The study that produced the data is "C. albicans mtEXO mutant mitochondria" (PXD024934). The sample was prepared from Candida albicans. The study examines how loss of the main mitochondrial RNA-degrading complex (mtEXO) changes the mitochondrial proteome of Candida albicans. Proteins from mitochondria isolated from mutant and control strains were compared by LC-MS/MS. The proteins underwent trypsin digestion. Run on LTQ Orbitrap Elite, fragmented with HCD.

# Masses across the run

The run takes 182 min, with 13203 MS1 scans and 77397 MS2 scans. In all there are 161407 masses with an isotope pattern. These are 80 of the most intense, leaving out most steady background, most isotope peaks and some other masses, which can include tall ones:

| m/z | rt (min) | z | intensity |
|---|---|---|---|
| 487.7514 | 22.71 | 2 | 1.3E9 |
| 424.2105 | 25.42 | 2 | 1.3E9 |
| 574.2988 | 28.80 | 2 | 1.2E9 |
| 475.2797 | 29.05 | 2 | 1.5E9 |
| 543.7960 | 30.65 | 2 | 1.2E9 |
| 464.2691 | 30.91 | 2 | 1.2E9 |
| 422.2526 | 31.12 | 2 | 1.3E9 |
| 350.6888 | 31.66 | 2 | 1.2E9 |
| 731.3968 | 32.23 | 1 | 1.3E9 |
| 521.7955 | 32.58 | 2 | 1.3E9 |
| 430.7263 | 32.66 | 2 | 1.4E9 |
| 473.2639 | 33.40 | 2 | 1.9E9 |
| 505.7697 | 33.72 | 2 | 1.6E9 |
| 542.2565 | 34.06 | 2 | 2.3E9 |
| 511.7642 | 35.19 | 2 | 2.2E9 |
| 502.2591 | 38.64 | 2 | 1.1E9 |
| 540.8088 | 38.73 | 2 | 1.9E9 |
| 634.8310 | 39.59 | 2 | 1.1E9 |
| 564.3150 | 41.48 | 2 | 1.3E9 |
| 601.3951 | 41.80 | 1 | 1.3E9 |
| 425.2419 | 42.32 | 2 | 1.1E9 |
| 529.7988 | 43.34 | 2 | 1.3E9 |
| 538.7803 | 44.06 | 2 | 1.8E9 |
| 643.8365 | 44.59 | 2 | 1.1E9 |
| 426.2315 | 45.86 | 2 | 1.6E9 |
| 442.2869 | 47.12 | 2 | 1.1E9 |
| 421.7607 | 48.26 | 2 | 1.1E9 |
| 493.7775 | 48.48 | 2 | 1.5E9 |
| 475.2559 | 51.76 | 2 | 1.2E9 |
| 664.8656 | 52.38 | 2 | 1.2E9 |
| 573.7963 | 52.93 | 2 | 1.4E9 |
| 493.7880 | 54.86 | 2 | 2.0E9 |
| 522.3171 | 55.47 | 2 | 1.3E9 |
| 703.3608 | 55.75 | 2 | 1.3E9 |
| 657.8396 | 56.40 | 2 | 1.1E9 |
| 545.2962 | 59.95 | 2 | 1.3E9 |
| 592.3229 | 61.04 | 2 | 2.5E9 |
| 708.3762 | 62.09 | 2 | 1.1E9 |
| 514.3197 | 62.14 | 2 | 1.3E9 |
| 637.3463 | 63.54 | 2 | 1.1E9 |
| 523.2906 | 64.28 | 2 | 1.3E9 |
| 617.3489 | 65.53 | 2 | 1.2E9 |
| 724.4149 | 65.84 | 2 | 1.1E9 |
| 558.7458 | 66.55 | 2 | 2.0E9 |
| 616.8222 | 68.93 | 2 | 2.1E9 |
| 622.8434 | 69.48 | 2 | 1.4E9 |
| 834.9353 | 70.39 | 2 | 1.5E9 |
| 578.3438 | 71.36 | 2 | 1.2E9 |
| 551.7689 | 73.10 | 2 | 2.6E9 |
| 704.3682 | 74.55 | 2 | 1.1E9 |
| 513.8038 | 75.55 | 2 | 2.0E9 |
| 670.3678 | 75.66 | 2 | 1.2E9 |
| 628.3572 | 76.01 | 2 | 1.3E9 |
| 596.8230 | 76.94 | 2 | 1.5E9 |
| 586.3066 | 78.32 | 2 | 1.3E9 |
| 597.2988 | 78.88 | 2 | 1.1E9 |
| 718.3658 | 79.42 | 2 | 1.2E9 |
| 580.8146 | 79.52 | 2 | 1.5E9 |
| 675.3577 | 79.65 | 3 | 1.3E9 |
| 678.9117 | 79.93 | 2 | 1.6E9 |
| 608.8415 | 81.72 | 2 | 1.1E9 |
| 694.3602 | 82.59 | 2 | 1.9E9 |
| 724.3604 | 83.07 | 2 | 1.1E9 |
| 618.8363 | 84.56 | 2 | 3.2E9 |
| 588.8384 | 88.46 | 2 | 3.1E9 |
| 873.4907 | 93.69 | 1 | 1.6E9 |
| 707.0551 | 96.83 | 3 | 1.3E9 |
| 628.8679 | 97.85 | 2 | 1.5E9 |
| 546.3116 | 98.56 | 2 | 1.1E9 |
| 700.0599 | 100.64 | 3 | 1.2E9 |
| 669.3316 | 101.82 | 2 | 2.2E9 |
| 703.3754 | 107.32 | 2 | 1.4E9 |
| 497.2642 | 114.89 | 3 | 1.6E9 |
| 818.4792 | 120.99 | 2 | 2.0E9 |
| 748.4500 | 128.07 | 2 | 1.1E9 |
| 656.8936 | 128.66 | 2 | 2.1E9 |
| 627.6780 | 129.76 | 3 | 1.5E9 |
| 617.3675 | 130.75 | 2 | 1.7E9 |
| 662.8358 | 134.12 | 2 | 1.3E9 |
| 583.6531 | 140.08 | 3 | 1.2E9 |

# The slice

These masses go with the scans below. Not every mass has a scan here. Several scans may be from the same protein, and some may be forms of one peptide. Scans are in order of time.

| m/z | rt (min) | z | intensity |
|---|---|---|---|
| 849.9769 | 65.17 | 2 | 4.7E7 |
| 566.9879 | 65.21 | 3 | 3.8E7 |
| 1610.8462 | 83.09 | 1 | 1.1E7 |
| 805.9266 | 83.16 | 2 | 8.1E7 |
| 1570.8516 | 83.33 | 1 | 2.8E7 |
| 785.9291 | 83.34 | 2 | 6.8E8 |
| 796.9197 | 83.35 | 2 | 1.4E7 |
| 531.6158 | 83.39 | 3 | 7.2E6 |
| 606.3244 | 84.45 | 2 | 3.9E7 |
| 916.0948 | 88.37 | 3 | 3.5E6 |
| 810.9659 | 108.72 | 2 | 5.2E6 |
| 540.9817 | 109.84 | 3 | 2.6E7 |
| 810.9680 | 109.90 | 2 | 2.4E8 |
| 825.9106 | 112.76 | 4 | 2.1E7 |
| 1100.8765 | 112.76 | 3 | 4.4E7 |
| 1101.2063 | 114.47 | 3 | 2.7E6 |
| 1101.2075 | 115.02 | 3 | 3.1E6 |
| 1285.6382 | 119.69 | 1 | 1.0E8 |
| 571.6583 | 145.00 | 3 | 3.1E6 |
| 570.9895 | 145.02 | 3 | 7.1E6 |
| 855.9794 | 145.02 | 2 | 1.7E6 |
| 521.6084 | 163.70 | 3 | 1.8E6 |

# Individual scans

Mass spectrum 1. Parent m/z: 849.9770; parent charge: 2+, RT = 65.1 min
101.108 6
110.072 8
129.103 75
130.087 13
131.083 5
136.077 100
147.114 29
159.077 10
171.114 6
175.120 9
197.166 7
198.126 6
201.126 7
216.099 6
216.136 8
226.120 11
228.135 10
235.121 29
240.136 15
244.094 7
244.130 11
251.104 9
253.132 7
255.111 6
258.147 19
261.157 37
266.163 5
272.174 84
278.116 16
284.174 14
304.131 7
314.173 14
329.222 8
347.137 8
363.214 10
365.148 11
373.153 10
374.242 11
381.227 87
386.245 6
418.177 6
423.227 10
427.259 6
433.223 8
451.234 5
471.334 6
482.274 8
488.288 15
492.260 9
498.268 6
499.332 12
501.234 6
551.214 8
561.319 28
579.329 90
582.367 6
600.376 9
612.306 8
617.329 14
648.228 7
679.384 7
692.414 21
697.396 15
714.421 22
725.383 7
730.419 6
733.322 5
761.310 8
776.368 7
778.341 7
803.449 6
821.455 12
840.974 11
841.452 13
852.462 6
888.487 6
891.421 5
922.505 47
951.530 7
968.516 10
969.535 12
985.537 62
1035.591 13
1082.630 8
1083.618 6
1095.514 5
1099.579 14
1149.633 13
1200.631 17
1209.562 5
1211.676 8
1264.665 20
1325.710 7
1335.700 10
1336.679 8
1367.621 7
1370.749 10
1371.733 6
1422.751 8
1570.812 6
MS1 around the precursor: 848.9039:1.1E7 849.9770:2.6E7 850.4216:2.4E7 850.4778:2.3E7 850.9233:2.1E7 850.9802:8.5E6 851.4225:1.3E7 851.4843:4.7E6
Likeliest peptide: KSLGLTNPGTIENLNK
Confidence: 0.99
Protein: Translocase of outer membrane 40 kDa subunit (TOM40, Q5AH14)
Peak annotations: y1 at 147.11, y2 at 261.16, y3 at 374.24, y4 at 488.29, y5 at 617.33, y6 at 730.42, y8 at 888.49, y9 at 985.54, y10 at 1099.58, y11 at 1200.63, y13 at 1370.75, b2 at 216.14, b3 at 329.22, b4 at 386.25, b5 at 499.33, b6 at 600.38, b7 at 714.42, b10 at 969.54, b11 at 1082.63, b12 at 1211.68, b13 at 1325.71, y1-H2O at 129.10, y1-NH3 at 130.09, y2-NH3 at 244.13, y9-NH3 at 968.52, b2-H2O at 198.13, b6-H2O at 582.37, b7-NH3 at 697.40, b10-H2O at 951.53, a1 at 101.11, a5 at 471.33, precursor-H2O^2+ at 840.97, internal SLG-H2O at 240.14, internal SLG at 258.15, internal PGTIEN at 612.31
Looks chimeric with: GGYSADNLTEIPTPHK (2+), giving b3 at 278.12, y2 at 284.17, b4 at 365.15, y3 at 381.23, y4 at 482.27, b6 at 551.21, y5 at 579.33, y6 at 692.41, b8 at 778.34, y7 at 821.46, y8 at 922.51, y9 at 1035.59, y10 at 1149.63, y11 at 1264.67, y12 at 1335.70

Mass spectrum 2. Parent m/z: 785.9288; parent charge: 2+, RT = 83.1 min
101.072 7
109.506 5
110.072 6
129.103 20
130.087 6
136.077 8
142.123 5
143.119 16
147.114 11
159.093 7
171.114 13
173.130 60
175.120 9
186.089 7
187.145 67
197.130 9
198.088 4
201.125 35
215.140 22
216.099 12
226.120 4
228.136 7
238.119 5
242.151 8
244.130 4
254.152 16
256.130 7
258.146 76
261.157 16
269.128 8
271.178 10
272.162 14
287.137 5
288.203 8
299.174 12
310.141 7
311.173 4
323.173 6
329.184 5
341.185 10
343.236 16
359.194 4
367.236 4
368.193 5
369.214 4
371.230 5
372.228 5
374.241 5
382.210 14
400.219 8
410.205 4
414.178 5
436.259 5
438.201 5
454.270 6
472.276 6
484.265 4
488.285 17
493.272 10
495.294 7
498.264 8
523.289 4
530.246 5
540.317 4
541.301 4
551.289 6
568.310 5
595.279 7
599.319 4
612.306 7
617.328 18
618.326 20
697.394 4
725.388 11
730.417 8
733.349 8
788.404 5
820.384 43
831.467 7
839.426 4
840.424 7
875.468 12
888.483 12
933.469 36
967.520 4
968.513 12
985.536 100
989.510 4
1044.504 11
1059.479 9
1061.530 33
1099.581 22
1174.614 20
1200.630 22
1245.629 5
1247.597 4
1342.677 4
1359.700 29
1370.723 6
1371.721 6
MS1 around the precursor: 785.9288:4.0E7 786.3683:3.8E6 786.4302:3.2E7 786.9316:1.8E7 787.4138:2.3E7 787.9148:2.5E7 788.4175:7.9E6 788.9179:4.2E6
Compared with scan 1, the neutral mass is about 128.10 Da lighter. Recurring here: that scan's y4, y5, y6, y8, y9, y10, y11 and y13. Shifted by that mass: that scan's b3 to 201.13 (b2 here), b4 to 258.15 (b3 here), b5 to 371.23 (b4 here), b6 to 472.28 (b5 here).
Likeliest peptide: SLGLTNPGTIENLNK
Confidence: 0.99
Protein: Translocase of outer membrane 40 kDa subunit (TOM40, Q5AH14)
Peak annotations: y1 at 147.11, y2 at 261.16, y3 at 374.24, y4 at 488.29, y5 at 617.33, y6 at 730.42, y7 at 831.47, y8 at 888.48, y9 at 985.54, y9^2+ at 493.27, y10 at 1099.58, y11 at 1200.63, y13 at 1370.72, b2 at 201.13, b3 at 258.15, b4 at 371.23, b5 at 472.28, y1-H2O at 129.10, y1-NH3 at 130.09, y2-NH3 at 244.13, y5-H2O at 599.32, y9-H2O at 967.52, y9-NH3 at 968.51, y9-H2O^2+ at 484.27, b5-H2O at 454.27, b6-H2O at 568.31, a2 at 173.13, a4 at 343.24, internal PGT-H2O at 238.12, internal GLT-H2O at 254.15, internal PGT at 256.13, internal NPG at 269.13, internal GLT at 272.16, internal LTN-H2O at 311.17, internal LTN at 329.18, internal PGTI at 369.21, internal PGTIEN at 612.31, y13 13C at 1371.72

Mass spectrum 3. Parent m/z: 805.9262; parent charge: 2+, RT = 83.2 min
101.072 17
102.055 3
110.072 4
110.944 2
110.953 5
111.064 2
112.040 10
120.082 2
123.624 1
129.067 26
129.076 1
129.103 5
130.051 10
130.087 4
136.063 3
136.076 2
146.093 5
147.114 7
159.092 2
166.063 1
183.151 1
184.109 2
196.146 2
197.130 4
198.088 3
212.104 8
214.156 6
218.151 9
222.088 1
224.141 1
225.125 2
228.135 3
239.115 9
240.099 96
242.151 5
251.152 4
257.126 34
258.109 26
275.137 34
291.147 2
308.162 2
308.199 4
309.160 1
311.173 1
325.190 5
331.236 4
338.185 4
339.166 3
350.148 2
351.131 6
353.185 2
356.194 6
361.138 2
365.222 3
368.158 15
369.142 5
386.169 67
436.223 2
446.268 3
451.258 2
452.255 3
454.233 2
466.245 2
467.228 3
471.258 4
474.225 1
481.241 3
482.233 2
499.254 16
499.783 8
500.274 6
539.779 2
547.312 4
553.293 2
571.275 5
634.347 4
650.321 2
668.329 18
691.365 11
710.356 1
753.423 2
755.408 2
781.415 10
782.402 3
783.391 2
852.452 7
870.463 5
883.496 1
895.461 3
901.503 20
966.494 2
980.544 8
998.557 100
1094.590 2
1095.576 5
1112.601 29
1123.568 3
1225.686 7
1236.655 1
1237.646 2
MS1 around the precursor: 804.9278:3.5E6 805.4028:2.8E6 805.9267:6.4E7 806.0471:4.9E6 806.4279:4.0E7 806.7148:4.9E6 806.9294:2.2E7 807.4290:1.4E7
Likeliest peptide: [Acetyl]-SQQINPPLGSTDIAK
Confidence: 0.99
Protein: Translocase of outer membrane 40 kDa subunit (TOM40, Q5AH14)
Peak annotations: y1 at 147.11, y2 at 218.15, y3 at 331.24, y4 at 446.27, y5 at 547.31, y6 at 634.35, y7 at 691.37, y9 at 901.50, y9^2+ at 451.26, y10 at 998.56, y10^2+ at 499.78, y11 at 1112.60, y12 at 1225.69, b1 at 130.05, b2 at 258.11, b3 at 386.17, b4 at 499.25, b6 at 710.36, y1-H2O at 129.10, y1-NH3 at 130.09, y9-H2O at 883.50, y10-H2O at 980.54, y11-H2O at 1094.59, y11-NH3 at 1095.58, b2-H2O at 240.10, b3-H2O at 368.16, b3-NH3 at 369.14, b4-H2O at 481.24, a1 at 102.06, a4 at 471.26, internal NP-CO at 184.11, internal NP at 212.10, internal QI-CO at 214.16, internal IN at 228.14, internal QI at 242.15, internal QQ at 257.13, internal PPL at 308.20, internal NPP at 309.16, internal INP at 325.19, internal QIN at 356.19, internal GSTD at 361.14, internal PPLG at 365.22, internal PPLGS at 452.26, internal PLGSTD at 571.28, immonium Q at 101.07

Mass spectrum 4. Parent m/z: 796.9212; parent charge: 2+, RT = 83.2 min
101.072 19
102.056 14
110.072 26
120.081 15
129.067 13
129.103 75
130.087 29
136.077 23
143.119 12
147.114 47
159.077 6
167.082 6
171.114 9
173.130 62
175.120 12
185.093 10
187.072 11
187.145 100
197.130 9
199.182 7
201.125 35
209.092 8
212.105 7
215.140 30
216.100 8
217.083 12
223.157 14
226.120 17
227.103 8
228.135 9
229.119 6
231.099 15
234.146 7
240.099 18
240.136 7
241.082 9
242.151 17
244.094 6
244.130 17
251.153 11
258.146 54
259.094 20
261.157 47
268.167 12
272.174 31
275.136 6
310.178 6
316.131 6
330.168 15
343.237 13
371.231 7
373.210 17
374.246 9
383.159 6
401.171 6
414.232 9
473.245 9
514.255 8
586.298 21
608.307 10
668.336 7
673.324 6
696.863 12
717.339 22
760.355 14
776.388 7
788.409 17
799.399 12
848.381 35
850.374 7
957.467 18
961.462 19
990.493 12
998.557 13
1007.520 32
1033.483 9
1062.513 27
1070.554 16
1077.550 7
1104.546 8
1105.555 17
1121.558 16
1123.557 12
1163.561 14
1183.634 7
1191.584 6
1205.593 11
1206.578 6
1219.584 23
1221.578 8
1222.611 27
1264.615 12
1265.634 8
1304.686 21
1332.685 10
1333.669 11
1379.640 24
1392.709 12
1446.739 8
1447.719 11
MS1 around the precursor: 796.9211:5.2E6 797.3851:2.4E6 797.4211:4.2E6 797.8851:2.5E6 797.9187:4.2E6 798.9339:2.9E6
Relative to scan 2, the neutral mass is about 21.98 Da heavier. Recurring here: scan 2's b2, b3, b4, y1, y2 and y3. Shifted by that mass: scan 2's y9 to 1007.52, y10 to 1121.56, y11 to 1222.61, y13 to 1392.71.
Likeliest peptide: SLGLTNPGTIENLNK and a sodium ion in place of a proton (+21.982 Da), position not fixed by the fragments
Confidence: 0.90
Protein: Translocase of outer membrane 40 kDa subunit (TOM40, Q5AH14)
Peak annotations: y1 at 147.11, y2 at 261.16, y3 at 374.25, y9 at 1007.52, y10 at 1121.56, y11 at 1222.61, y13 at 1392.71, y13^2+ at 696.86, b2 at 201.13, b3 at 258.15, b4 at 371.23, b11 at 1105.56, b13 at 1332.69, b14 at 1446.74, y1-H2O at 129.10, y1-NH3 at 130.09, y2-NH3 at 244.13, y9-NH3 at 990.49, y10-NH3 at 1104.55, y11-NH3 at 1205.59, b3-H2O at 240.14, a2 at 173.13, a4 at 343.24, a13 at 1304.69, precursor-NH3^2+ at 788.41

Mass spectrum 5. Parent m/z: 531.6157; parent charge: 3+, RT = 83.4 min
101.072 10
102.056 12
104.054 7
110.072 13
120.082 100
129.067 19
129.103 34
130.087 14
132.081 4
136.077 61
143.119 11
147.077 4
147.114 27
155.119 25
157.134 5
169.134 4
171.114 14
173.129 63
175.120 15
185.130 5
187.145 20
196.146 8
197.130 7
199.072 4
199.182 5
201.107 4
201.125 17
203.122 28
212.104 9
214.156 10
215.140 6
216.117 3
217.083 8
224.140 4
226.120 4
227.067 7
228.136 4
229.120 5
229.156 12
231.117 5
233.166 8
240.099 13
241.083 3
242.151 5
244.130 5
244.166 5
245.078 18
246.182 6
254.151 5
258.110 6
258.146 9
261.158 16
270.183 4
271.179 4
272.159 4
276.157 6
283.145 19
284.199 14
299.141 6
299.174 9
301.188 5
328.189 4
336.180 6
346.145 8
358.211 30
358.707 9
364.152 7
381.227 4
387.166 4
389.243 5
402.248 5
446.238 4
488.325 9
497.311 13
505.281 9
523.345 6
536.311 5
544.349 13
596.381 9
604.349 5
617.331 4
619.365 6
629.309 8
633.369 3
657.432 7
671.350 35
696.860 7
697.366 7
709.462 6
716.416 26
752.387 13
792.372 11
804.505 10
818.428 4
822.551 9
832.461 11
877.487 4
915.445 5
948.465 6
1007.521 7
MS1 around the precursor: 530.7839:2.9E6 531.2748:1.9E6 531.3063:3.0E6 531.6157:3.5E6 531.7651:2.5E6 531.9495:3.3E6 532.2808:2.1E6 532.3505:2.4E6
Likeliest peptide: SLGLTNPGTIENLNK with a sodium ion in place of a proton (+21.982 Da) (unlocalised)
Confidence: 0.40
Competing matches: other 0.60
Protein: Translocase of outer membrane 40 kDa subunit (TOM40, Q5AH14), if the peptide is right
Peak annotations: y1 at 147.11, y2 at 261.16, y6 at 752.39, y9 at 1007.52, y13^2+ at 696.86, b2 at 201.13, b3 at 258.15, y1-H2O at 129.10, y1-NH3 at 130.09, y2-NH3 at 244.13, a2 at 173.13, y13^2+ 13C at 697.37

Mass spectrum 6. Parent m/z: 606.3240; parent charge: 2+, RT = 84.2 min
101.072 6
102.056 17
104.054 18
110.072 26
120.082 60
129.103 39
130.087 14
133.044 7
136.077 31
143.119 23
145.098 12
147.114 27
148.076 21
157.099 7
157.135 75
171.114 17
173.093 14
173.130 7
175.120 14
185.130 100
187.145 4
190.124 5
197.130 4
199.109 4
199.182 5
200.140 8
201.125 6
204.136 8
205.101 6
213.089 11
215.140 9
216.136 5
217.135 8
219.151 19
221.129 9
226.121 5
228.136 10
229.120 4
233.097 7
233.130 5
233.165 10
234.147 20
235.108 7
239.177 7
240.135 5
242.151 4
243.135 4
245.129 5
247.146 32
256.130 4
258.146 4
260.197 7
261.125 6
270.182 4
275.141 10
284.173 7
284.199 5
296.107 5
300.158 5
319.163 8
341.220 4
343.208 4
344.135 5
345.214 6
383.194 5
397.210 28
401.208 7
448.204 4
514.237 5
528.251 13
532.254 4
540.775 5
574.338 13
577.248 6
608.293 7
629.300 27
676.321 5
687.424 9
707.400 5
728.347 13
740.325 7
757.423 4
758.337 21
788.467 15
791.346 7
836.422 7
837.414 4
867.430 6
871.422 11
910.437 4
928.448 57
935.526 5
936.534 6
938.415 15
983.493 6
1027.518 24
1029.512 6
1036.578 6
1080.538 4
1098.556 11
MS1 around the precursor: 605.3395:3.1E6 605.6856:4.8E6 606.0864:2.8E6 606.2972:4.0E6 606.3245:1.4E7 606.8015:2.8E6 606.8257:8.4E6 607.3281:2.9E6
Likeliest peptide: LAVGLETMYSK
Confidence: 0.99
Protein: Translocase of outer membrane 40 kDa subunit (TOM40, Q5AH14)
Peak annotations: y1 at 147.11, y2 at 234.15, y3 at 397.21, y4 at 528.25, y5 at 629.30, y6 at 758.34, y7 at 871.42, y8 at 928.45, y9 at 1027.52, y10 at 1098.56, b2 at 185.13, b3 at 284.20, b4 at 341.22, y1-H2O at 129.10, y1-NH3 at 130.09, y2-H2O at 216.14, y6-H2O at 740.33, y8-H2O at 910.44, y10-H2O at 1080.54, y10-H2O^2+ at 540.78, a2 at 157.14, internal AV-CO at 143.12, internal VG at 157.10, internal AV at 171.11, internal TM-CO at 205.10, internal LE-CO at 215.14, internal AVG at 228.14, internal TM at 233.10, internal LE at 243.14, internal VGL at 270.18, internal GLE at 300.16, internal GLET at 401.21, immonium E at 102.06, immonium M at 104.05, immonium Y at 136.08

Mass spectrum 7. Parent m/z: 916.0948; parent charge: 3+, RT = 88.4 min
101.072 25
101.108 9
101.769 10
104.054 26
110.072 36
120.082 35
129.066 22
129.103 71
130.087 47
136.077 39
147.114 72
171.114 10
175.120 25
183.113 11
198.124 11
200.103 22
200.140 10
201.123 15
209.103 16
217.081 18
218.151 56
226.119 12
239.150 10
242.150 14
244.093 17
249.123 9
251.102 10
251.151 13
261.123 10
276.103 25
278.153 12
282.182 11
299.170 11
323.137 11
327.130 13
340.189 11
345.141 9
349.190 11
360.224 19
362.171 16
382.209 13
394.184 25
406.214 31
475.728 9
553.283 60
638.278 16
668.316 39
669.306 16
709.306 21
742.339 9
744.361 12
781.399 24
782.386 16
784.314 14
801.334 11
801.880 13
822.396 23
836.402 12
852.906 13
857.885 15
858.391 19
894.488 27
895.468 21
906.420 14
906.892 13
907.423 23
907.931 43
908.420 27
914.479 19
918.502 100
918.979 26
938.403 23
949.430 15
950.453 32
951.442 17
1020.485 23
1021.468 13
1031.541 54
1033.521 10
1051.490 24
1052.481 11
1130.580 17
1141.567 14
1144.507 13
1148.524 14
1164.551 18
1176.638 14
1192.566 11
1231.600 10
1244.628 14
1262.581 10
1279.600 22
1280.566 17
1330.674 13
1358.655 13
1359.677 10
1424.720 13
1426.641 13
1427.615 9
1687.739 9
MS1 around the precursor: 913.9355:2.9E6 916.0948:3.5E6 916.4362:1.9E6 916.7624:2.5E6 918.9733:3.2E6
Likeliest peptide: AHGQPSMIQLEQDYQANDC[Carbamidomethyl]SINVK
Confidence: 0.99
Protein: Translocase of outer membrane 40 kDa subunit (TOM40, Q5AH14)
Peak annotations: y1 at 147.11, y3 at 360.22, y8 at 949.43, y9 at 1020.49, y10 at 1148.52, y12 at 1426.64, b2 at 209.10, b4 at 394.18, b7 at 709.31, b8 at 822.40, b9 at 950.45, b9^2+ at 475.73, b11 at 1192.57, y1-H2O at 129.10, y1-NH3 at 130.09, immonium Q at 101.07, immonium K at 101.11, immonium M at 104.05, immonium H at 110.07, immonium Y at 136.08

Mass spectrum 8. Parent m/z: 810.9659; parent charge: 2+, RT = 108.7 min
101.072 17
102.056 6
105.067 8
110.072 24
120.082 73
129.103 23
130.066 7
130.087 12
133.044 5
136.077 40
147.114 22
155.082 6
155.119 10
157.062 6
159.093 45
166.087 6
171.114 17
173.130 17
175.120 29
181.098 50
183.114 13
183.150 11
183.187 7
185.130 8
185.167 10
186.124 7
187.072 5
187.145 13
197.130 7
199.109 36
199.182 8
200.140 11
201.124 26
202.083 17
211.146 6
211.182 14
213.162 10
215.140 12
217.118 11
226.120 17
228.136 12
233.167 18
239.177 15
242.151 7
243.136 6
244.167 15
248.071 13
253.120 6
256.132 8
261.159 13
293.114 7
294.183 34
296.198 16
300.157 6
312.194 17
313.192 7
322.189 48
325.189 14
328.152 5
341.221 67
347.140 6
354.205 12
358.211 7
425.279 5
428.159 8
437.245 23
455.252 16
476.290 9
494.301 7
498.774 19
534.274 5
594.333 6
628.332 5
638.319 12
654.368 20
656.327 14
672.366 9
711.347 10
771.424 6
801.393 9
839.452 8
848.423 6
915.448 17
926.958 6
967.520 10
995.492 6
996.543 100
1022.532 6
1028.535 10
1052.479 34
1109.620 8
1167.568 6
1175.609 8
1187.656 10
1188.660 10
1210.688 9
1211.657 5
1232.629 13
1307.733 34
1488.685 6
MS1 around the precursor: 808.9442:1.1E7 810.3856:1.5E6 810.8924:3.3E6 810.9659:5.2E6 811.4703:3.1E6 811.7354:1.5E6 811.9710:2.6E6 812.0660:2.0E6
Likeliest peptide: LSIPTLPQVTTEPPK
Confidence: 0.99
Protein: Translocase of outer membrane 40 kDa subunit (TOM40, Q5AH14)
Peak annotations: y1 at 147.11, y2 at 244.17, y3 at 341.22, y6 at 672.37, y7 at 771.42, y9 at 996.54, y9^2+ at 498.77, y10 at 1109.62, y11 at 1210.69, y12 at 1307.73, y12^2+ at 654.37, b2 at 201.12, y1-H2O at 129.10, y1-NH3 at 130.09, b2-H2O at 183.11, b3-H2O at 296.20, b5-H2O at 494.30, a2 at 173.13, internal IPT-H2O at 294.18, internal IPT at 312.19, internal PQV at 325.19, internal TEP at 328.15, internal IPTL at 425.28, internal PQVTTE at 656.33, immonium Q at 101.07, immonium E at 102.06
Looks chimeric with: SNWGFINNHLDFR (2+), giving y1 at 175.12, b2 at 202.08, y2 at 322.19, y7 at 915.45, y8 at 1028.54, y9 at 1175.61, y10 at 1232.63

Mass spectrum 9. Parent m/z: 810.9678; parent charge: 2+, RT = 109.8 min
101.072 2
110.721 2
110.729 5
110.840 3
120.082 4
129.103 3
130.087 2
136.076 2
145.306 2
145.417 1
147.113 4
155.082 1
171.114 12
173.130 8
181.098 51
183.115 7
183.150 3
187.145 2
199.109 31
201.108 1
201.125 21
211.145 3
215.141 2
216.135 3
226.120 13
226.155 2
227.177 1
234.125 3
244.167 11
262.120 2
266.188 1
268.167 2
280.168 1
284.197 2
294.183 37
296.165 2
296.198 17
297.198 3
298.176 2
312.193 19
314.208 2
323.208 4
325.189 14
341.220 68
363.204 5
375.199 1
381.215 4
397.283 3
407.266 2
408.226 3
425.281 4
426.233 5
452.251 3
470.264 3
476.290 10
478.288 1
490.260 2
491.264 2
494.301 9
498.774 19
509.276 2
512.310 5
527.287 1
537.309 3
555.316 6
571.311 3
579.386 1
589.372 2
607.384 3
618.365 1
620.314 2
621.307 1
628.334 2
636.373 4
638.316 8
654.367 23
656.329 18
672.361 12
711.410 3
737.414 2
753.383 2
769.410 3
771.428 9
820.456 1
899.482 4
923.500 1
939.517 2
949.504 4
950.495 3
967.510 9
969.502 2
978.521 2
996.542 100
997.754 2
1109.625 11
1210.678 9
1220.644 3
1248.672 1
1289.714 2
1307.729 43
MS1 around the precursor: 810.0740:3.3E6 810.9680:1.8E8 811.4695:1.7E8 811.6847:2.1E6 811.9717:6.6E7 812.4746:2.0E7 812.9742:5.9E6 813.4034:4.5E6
Same precursor as scan 8. The peaks in common include that scan's y6, y7, y9, y9^2+, y10, y11, y12 and y12^2+.
Likeliest peptide: LSIPTLPQVTTEPPK
Confidence: 0.99
Protein: Translocase of outer membrane 40 kDa subunit (TOM40, Q5AH14)
Peak annotations: y1 at 147.11, y2 at 244.17, y3 at 341.22, y4 at 470.26, y5 at 571.31, y6 at 672.36, y7 at 771.43, y8 at 899.48, y9 at 996.54, y9^2+ at 498.77, y10 at 1109.63, y10^2+ at 555.32, y11 at 1210.68, y12 at 1307.73, y12^2+ at 654.37, b2 at 201.13, b3 at 314.21, b5 at 512.31, y1-H2O at 129.10, y1-NH3 at 130.09, y2-H2O at 226.16, y3-H2O at 323.21, y4-H2O at 452.25, y9-H2O at 978.52, y9-NH3^2+ at 490.26, y12-H2O at 1289.71, b2-H2O at 183.12, b3-H2O at 296.20, b5-H2O at 494.30, b6-H2O at 607.38, a2 at 173.13, internal PT-CO at 171.11, internal PT-H2O at 181.10, internal IP-CO at 183.15, internal TL-CO at 187.15, internal PT at 199.11, internal IP at 211.15, internal TL at 215.14, internal PQ at 226.12, internal SIP-H2O at 280.17, internal IPT-H2O at 294.18, internal SIP at 298.18, internal IPT at 312.19, internal PQV at 325.19, internal IPTL at 425.28, internal PQVTT at 527.29, internal PTLPQ at 537.31, internal PTLPQV at 636.37, internal PQVTTE at 656.33, immonium Q at 101.07

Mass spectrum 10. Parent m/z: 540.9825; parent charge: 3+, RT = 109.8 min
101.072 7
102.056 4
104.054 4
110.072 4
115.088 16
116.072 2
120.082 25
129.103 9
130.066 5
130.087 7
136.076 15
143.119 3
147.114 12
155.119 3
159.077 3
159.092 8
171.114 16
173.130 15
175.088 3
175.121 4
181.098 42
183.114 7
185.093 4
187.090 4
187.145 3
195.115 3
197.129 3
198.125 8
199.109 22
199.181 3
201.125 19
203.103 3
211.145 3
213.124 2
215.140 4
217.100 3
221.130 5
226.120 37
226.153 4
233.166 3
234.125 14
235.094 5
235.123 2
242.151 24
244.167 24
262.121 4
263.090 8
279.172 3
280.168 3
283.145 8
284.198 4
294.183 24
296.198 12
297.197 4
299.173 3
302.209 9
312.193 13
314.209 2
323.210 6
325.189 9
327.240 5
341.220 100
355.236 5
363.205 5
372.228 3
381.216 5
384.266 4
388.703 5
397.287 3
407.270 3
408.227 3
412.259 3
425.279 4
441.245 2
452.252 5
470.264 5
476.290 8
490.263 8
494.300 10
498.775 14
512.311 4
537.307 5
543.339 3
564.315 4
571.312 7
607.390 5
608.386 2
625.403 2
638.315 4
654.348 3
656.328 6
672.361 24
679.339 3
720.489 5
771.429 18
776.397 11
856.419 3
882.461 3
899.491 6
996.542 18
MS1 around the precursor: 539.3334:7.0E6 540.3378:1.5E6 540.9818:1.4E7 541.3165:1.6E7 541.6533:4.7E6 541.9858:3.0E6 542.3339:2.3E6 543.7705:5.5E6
Same neutral mass as scan 9, in a different charge state and at about the same time. The peaks in common include scan 9's y3, y4, y5, y6, y7, y8, y9 and y9^2+.
Likeliest peptide: LSIPTLPQVTTEPPK
Confidence: 0.99
Protein: Translocase of outer membrane 40 kDa subunit (TOM40, Q5AH14)
Peak annotations: y1 at 147.11, y2 at 244.17, y3 at 341.22, y3^2+ at 171.11, y4 at 470.26, y5 at 571.31, y6 at 672.36, y7 at 771.43, y8 at 899.49, y9 at 996.54, y9^2+ at 498.78, b2 at 201.13, b3 at 314.21, b5 at 512.31, y1-H2O at 129.10, y1-NH3 at 130.09, y3-H2O at 323.21, y4-H2O at 452.25, y6-H2O at 654.35, y8-NH3 at 882.46, y8-H2O^2+ at 441.25, y9-NH3^2+ at 490.26, b2-H2O at 183.11, b3-H2O at 296.20, b5-H2O at 494.30, b6-H2O at 607.39, a2 at 173.13, internal PT-H2O at 181.10, internal TT-H2O at 185.09, internal TL-CO at 187.15, internal PP at 195.12, internal TL-H2O at 197.13, internal PQ-CO at 198.13, internal PT at 199.11, internal TT at 203.10, internal IP at 211.15, internal TL at 215.14, internal PQ at 226.12, internal IPT-H2O at 294.18, internal IPT at 312.19, internal PQV at 325.19, internal IPTL at 425.28, internal PTLPQ at 537.31, internal PQVTTE at 656.33, immonium Q at 101.07, immonium E at 102.06

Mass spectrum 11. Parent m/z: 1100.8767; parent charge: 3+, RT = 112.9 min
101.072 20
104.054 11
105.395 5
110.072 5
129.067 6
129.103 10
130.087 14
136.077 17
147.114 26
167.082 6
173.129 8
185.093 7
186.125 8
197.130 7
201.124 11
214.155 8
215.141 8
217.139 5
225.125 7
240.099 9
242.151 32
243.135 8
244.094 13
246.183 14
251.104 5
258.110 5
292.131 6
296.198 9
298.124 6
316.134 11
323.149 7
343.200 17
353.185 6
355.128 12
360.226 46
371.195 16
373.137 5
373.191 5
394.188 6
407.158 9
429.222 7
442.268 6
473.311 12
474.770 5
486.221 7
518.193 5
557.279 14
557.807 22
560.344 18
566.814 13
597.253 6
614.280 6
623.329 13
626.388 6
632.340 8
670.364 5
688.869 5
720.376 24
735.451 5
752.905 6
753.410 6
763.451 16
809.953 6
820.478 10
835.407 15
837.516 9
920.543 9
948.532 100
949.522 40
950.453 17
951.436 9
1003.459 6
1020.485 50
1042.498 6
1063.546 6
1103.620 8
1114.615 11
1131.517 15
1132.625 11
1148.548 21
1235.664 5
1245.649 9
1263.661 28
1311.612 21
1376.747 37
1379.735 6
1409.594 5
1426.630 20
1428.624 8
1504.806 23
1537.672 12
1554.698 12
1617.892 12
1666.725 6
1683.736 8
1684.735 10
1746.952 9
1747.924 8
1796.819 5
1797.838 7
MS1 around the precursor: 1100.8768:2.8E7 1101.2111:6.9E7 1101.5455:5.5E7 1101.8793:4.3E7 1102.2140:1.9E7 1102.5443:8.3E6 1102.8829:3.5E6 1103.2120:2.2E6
Relative to scan 7, the neutral mass is about 554.35 Da heavier. The peaks in common include that scan's y1, y3, y9, y10 and y12. Shifted by that mass: that scan's b2 to 763.45 (b7 here), b4 to 948.53 (b9 here), b7 to 1263.66 (b12 here), b8 to 1376.75 (b13 here), b9 to 1504.81 (b14 here).
Likeliest peptide: VTLQLAHGQPSMIQLEQDYQANDC[Carbamidomethyl]SINVK
Confidence: 0.99
Protein: Translocase of outer membrane 40 kDa subunit (TOM40, Q5AH14)
Peak annotations: y1 at 147.11, y2 at 246.18, y3 at 360.23, y4 at 473.31, y5 at 560.34, y6 at 720.38, y7 at 835.41, y9 at 1020.49, y10 at 1148.55, y11 at 1311.61, y12 at 1426.63, y13 at 1554.70, y14 at 1683.74, y15 at 1796.82, b2 at 201.12, b4 at 442.27, b6 at 626.39, b7 at 763.45, b8 at 820.48, b9 at 948.53, b9^2+ at 474.77, b11 at 1132.63, b11^2+ at 566.81, b12 at 1263.66, b12^2+ at 632.34, b13 at 1376.75, b13^2+ at 688.87, b14 at 1504.81, b14^2+ at 752.91, b15 at 1617.89, b16 at 1746.95, y1-H2O at 129.10, y1-NH3 at 130.09, y3-NH3 at 343.20, y9-NH3 at 1003.46, y10-NH3 at 1131.52, y12-NH3 at 1409.59, y13-NH3 at 1537.67, y14-NH3 at 1666.73, b3-H2O at 296.20, b11-H2O at 1114.62, b11-H2O^2+ at 557.81, b12-H2O at 1245.65, b12-H2O^2+ at 623.33, a2 at 173.13, a7 at 735.45, a9 at 920.54, a12 at 1235.66, internal PS-H2O at 167.08, internal PS at 185.09, internal TL-H2O at 197.13, internal LQ-CO at 214.16, internal TL at 215.14, internal LE-H2O at 225.13, internal EQ-H2O at 240.10, internal LQ at 242.15, internal LE at 243.14, internal QD at 244.09, internal EQ at 258.11, internal YQ at 292.13, internal PSM-H2O at 298.12, internal PSM at 316.13, internal HGQ at 323.15, internal QLE-H2O at 353.19, internal EQD-H2O at 355.13, internal QLE at 371.20, internal EQD at 373.14, internal MIQ at 373.19, internal AHGQ at 394.19, internal QDY at 407.16, internal PSMI at 429.22, internal LEQD at 486.22, internal PSMIQ at 557.28, internal PSMIQL at 670.36, immonium Q at 101.07, immonium M at 104.05, immonium H at 110.07, immonium Y at 136.08, b14^2+ 13C at 753.41, y14 13C at 1684.74, y15 13C at 1797.84

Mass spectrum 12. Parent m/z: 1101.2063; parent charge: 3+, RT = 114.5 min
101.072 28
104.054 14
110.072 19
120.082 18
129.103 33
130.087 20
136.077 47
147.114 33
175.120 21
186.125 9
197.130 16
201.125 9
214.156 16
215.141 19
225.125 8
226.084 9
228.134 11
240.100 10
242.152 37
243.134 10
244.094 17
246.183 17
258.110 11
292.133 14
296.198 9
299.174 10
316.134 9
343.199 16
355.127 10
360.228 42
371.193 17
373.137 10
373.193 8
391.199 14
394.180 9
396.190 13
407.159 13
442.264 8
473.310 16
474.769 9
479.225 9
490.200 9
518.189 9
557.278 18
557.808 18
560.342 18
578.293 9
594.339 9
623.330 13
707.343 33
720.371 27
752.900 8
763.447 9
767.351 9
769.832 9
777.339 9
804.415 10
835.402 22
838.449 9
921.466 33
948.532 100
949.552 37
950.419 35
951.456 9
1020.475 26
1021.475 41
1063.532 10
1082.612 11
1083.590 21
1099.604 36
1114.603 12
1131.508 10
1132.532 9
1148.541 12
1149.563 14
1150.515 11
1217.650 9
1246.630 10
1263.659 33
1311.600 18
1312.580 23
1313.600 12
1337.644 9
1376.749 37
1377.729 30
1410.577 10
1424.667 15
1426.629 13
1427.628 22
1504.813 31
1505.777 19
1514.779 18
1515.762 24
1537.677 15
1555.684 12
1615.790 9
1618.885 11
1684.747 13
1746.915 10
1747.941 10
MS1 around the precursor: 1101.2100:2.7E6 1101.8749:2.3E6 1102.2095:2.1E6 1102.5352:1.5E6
Relative to scan 11, the neutral mass is about 0.99 Da heavier. The peaks in common include that scan's b16, y1, y2, y3, y4, y5, y6 and y7. Moved by the same mass: that scan's y9 to 1021.48, y11 to 1312.58, y12 to 1427.63, y13 to 1555.68, y14 to 1684.75.
Likeliest peptide: VTLQLAHGQPSMIQLEQDYQAN[Deamidated]DC[Carbamidomethyl]SINVK
Confidence: 0.65
Competing matches: VTLQLAHGQPSMIQLEQ[Deamidated]DYQANDC[Carbamidomethyl]SINVK 0.25
Localization is not certain.
Protein: Translocase of outer membrane 40 kDa subunit (TOM40, Q5AH14)
Peak annotations (top candidate): y1 at 147.11, y2 at 246.18, y3 at 360.23, y4 at 473.31, y5 at 560.34, y6 at 720.37, y7 at 835.40, y8 at 950.42, y9 at 1021.48, y11 at 1312.58, y12 at 1427.63, y13 at 1555.68, y14 at 1684.75, b2 at 201.13, b4 at 442.26, b7 at 763.45, b9 at 948.53, b9^2+ at 474.77, b12 at 1263.66, b13 at 1376.75, b14 at 1504.81, b14^2+ at 752.90, b16 at 1746.92, y1-H2O at 129.10, y1-NH3 at 130.09, y3-NH3 at 343.20, y10-H2O at 1131.51, y12-NH3 at 1410.58, y13-H2O at 1537.68, y13-NH3^2+ at 769.83, b3-H2O at 296.20, b11-H2O at 1114.60, b11-H2O^2+ at 557.81, b12-NH3 at 1246.63, b12-H2O^2+ at 623.33, b20-NH3^2+ at 1132.53, internal TL-H2O at 197.13, internal LQ-CO at 214.16, internal TL at 215.14, internal LE-H2O at 225.13, internal IN at 228.13, internal EQ-H2O at 240.10, internal LQ at 242.15, internal LE at 243.13, internal QD at 244.09, internal EQ at 258.11, internal YQ at 292.13, internal PSM at 316.13, internal EQD-H2O at 355.13, internal QLE at 371.19, internal EQD at 373.14, internal MIQ at 373.19, internal QDY at 407.16, internal PSMIQ at 557.28, immonium Q at 101.07, immonium M at 104.05, immonium H at 110.07, immonium Y at 136.08

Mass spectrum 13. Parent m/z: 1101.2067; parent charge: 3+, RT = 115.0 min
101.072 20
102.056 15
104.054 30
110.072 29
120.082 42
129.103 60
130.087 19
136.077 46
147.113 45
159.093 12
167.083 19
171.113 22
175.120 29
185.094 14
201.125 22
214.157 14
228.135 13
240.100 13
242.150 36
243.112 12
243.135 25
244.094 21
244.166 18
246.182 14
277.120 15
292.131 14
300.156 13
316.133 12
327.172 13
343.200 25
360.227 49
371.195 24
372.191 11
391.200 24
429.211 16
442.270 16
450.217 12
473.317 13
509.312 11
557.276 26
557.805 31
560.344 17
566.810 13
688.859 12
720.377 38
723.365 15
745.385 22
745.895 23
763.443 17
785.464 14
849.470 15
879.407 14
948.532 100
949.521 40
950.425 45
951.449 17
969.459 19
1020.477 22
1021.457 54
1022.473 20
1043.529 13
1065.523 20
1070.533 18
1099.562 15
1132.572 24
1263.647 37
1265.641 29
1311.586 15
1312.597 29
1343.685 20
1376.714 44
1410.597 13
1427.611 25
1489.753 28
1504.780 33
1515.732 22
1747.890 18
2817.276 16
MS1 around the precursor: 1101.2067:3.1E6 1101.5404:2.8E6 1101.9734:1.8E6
Against scan 11, this peptide measures about 0.99 Da heavier. Recurring here: scan 11's b13^2+, b14, y1, y2, y3, y4, y5 and y6. Moved by the same mass: that scan's y9 to 1021.46, y11 to 1312.60, y12 to 1427.61.
Likeliest peptide: VTLQLAHGQPSMIQLEQDYQAN[Deamidated]DC[Carbamidomethyl]SINVK
Confidence: 0.95
Protein: Translocase of outer membrane 40 kDa subunit (TOM40, Q5AH14)
Peak annotations: y1 at 147.11, y2 at 246.18, y3 at 360.23, y4 at 473.32, y5 at 560.34, y6 at 720.38, y8 at 950.43, y9 at 1021.46, y11 at 1312.60, y12 at 1427.61, b2 at 201.13, b4 at 442.27, b7 at 763.44, b9 at 948.53, b11^2+ at 566.81, b12 at 1263.65, b13 at 1376.71, b13^2+ at 688.86, b14 at 1504.78, y1-H2O at 129.10, y1-NH3 at 130.09, y3-NH3 at 343.20, y12-NH3 at 1410.60, b11-H2O^2+ at 557.81, b20-NH3^2+ at 1132.57, internal PS-H2O at 167.08, internal PS at 185.09, internal LQ-CO at 214.16, internal IN at 228.14, internal LQ at 242.15, internal LE at 243.14, internal QD at 244.09, internal YQ at 292.13, internal PSM at 316.13, internal QLE at 371.20, internal PSMIQ at 557.28, immonium Q at 101.07, immonium E at 102.06, immonium M at 104.05, immonium H at 110.07, immonium Y at 136.08

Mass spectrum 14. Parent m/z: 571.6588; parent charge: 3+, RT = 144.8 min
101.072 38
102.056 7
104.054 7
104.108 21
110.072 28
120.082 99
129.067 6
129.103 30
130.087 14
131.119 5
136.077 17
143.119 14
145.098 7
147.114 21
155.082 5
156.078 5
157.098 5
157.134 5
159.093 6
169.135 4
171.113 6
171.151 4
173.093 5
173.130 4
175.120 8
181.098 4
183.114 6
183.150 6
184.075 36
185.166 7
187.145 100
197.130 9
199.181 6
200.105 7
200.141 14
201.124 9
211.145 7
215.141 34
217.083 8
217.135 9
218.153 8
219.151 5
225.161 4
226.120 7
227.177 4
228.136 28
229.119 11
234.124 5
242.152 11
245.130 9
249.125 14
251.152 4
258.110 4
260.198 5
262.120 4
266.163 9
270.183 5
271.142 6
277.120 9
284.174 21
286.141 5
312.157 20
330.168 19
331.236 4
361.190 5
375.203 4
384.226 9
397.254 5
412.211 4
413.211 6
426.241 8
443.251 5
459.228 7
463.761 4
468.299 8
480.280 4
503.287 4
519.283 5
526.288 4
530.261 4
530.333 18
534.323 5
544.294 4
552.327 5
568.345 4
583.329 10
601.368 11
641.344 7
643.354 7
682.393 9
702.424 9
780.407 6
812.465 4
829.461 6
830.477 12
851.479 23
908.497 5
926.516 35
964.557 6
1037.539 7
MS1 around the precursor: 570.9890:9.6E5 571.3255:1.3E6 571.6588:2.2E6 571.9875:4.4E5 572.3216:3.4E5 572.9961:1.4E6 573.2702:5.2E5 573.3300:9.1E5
Likeliest peptide: TLIDTLQPFVDALHK with an M+2 precursor
Confidence: 0.98
Protein: Dihydroxyacetone kinase (DAK2, A0A1D8PEI2)
Peak annotations: y1 at 147.11, y2 at 284.17, y3 at 397.25, y4 at 468.30, y5 at 583.33, y6 at 682.39, y7 at 829.46, y8 at 926.52, y8^2+ at 463.76, b2 at 215.14, b4 at 443.25, y1-H2O at 129.10, y1-NH3 at 130.09, y2-H2O at 266.16, y8-H2O at 908.50, y9-NH3 at 1037.54, y9-NH3^2+ at 519.28, b2-H2O at 197.13, b5-H2O at 526.29, a2 at 187.15, internal VDA at 286.14, internal IDT-H2O at 312.16, internal IDT at 330.17, internal PFVD at 459.23, internal PFVDA at 530.26, immonium Q at 101.07, immonium H at 110.07, immonium F at 120.08

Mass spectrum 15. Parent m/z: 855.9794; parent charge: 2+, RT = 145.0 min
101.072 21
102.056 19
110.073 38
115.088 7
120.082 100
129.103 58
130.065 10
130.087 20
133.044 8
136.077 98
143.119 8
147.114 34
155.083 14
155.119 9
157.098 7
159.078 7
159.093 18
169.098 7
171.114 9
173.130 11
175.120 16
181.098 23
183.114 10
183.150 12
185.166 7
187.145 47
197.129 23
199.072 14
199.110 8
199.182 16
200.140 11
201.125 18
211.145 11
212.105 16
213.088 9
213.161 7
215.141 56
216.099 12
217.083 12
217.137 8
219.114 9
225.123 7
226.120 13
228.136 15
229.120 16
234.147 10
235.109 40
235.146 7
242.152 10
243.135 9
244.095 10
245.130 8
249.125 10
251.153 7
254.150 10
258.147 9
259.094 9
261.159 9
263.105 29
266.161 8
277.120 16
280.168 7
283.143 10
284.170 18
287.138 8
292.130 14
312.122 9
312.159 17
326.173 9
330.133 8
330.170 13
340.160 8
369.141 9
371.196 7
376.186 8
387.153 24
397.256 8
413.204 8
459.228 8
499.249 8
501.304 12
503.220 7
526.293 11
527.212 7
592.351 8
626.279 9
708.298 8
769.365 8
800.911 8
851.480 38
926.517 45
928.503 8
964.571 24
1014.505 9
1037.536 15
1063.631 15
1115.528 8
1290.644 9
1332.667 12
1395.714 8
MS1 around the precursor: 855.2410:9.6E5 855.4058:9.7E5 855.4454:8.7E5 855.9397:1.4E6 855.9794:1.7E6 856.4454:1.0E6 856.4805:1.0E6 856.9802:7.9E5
Likeliest peptide: TLIDTLQPFVDALHK
Confidence: 0.90
Protein: Dihydroxyacetone kinase (DAK2, A0A1D8PEI2)
Peak annotations: y1 at 147.11, y2 at 284.17, y3 at 397.26, y8 at 926.52, b2 at 215.14, y1-H2O at 129.10, y1-NH3 at 130.09, y2-H2O at 266.16, b2-H2O at 197.13, b5-H2O at 526.29, a2 at 187.15, internal IDT-H2O at 312.16, internal IDT at 330.17, internal PFVD at 459.23, immonium Q at 101.07, immonium H at 110.07, immonium F at 120.08

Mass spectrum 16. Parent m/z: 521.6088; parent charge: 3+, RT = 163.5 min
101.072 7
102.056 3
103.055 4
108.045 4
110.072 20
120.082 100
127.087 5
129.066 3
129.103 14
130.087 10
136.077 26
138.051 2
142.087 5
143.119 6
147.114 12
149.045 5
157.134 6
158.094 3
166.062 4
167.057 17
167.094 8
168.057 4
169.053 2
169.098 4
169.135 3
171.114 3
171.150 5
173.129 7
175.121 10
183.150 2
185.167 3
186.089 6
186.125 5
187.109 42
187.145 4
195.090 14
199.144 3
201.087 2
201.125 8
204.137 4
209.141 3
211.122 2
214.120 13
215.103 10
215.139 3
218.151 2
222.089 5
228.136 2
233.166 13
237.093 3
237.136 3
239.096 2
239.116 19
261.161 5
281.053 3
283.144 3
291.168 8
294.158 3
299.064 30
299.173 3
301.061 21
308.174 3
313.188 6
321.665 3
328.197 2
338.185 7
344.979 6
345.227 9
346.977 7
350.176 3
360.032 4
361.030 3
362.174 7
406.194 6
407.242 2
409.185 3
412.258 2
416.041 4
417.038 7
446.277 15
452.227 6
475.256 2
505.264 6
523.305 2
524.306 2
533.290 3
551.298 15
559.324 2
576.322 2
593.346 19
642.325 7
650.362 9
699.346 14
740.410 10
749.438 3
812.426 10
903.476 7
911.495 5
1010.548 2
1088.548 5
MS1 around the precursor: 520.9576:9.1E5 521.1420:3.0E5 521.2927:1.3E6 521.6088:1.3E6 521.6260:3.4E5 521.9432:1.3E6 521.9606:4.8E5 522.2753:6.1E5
Likeliest peptide: DVFLGQYFFTGLR
Confidence: 0.99
Protein: Translocase of outer membrane 40 kDa subunit (TOM40, Q5AH14)
Peak annotations: y1 at 175.12, y3 at 345.23, y4 at 446.28, y5 at 593.35, y6 at 740.41, y7 at 903.48, y9 at 1088.55, b2 at 215.10, b3 at 362.17, b4 at 475.26, y1-NH3 at 158.09, y3-NH3 at 328.20, y5-NH3 at 576.32, b6-H2O at 642.33, a2 at 187.11, internal LGQ at 299.17, immonium Q at 101.07, immonium F at 120.08, immonium Y at 136.08
Looks chimeric with: THVNVVVIGHVDSGK (3+), giving y1 at 147.11, y2 at 204.14, b2 at 239.12, y3 at 291.17, b3 at 338.19, y4 at 406.19, b4 at 452.23, y5 at 505.26, b5 at 551.30, b6 at 650.36, y7 at 699.35, b7 at 749.44, y8 at 812.43, y9 at 911.50

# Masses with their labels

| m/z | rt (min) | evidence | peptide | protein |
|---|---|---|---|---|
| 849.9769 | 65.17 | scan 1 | KSLGLTNPGTIENLNK | TOM40 |
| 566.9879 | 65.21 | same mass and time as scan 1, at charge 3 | KSLGLTNPGTIENLNK | TOM40 |
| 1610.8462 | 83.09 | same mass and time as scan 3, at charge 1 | [Acetyl]-SQQINPPLGSTDIAK | TOM40 |
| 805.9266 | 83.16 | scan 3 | [Acetyl]-SQQINPPLGSTDIAK | TOM40 |
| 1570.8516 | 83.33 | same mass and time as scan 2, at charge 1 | SLGLTNPGTIENLNK | TOM40 |
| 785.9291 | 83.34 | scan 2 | SLGLTNPGTIENLNK | TOM40 |
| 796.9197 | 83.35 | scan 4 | SLGLTNPGTIENLNK + a sodium ion in place of a proton (+21.982 Da) (site open) | TOM40 |
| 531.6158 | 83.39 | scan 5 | SLGLTNPGTIENLNK with a sodium ion in place of a proton (+21.982 Da); the site is not settled (only a guess) | TOM40, if the peptide is right |
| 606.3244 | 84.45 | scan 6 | LAVGLETMYSK | TOM40 |
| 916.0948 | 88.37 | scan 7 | AHGQPSMIQLEQDYQANDC[Carbamidomethyl]SINVK | TOM40 |
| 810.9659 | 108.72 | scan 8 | LSIPTLPQVTTEPPK | TOM40 |
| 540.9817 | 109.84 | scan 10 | LSIPTLPQVTTEPPK | TOM40 |
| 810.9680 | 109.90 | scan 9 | LSIPTLPQVTTEPPK | TOM40 |
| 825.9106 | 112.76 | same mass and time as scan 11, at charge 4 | VTLQLAHGQPSMIQLEQDYQANDC[Carbamidomethyl]SINVK | TOM40 |
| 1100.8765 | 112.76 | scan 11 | VTLQLAHGQPSMIQLEQDYQANDC[Carbamidomethyl]SINVK | TOM40 |
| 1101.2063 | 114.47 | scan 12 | VTLQLAHGQPSMIQLEQDYQAN[Deamidated]DC[Carbamidomethyl]SINVK (site uncertain) | TOM40 |
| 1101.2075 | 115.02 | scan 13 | VTLQLAHGQPSMIQLEQDYQAN[Deamidated]DC[Carbamidomethyl]SINVK | TOM40 |
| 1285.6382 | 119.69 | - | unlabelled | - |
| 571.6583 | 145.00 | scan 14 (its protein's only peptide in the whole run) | TLIDTLQPFVDALHK with an M+2 precursor | DAK2 (rests on one peptide) |
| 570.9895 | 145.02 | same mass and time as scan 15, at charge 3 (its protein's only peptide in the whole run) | TLIDTLQPFVDALHK | DAK2 (rests on one peptide) |
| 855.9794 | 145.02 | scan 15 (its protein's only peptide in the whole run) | TLIDTLQPFVDALHK | DAK2 (rests on one peptide) |
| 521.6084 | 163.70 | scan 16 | DVFLGQYFFTGLR | TOM40 |

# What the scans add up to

- Scans 1, 2, 3, 4, 6, 7, 8, 9, 10, 11, 12, 13 and 16: 8 peptides of Translocase of outer membrane 40 kDa subunit (TOM40, Q5AH14). These scans cover residues 2-31, 57-72, 77-89, 157-185 and 213-223 of its 390 residues. Scan 5 may belong here too.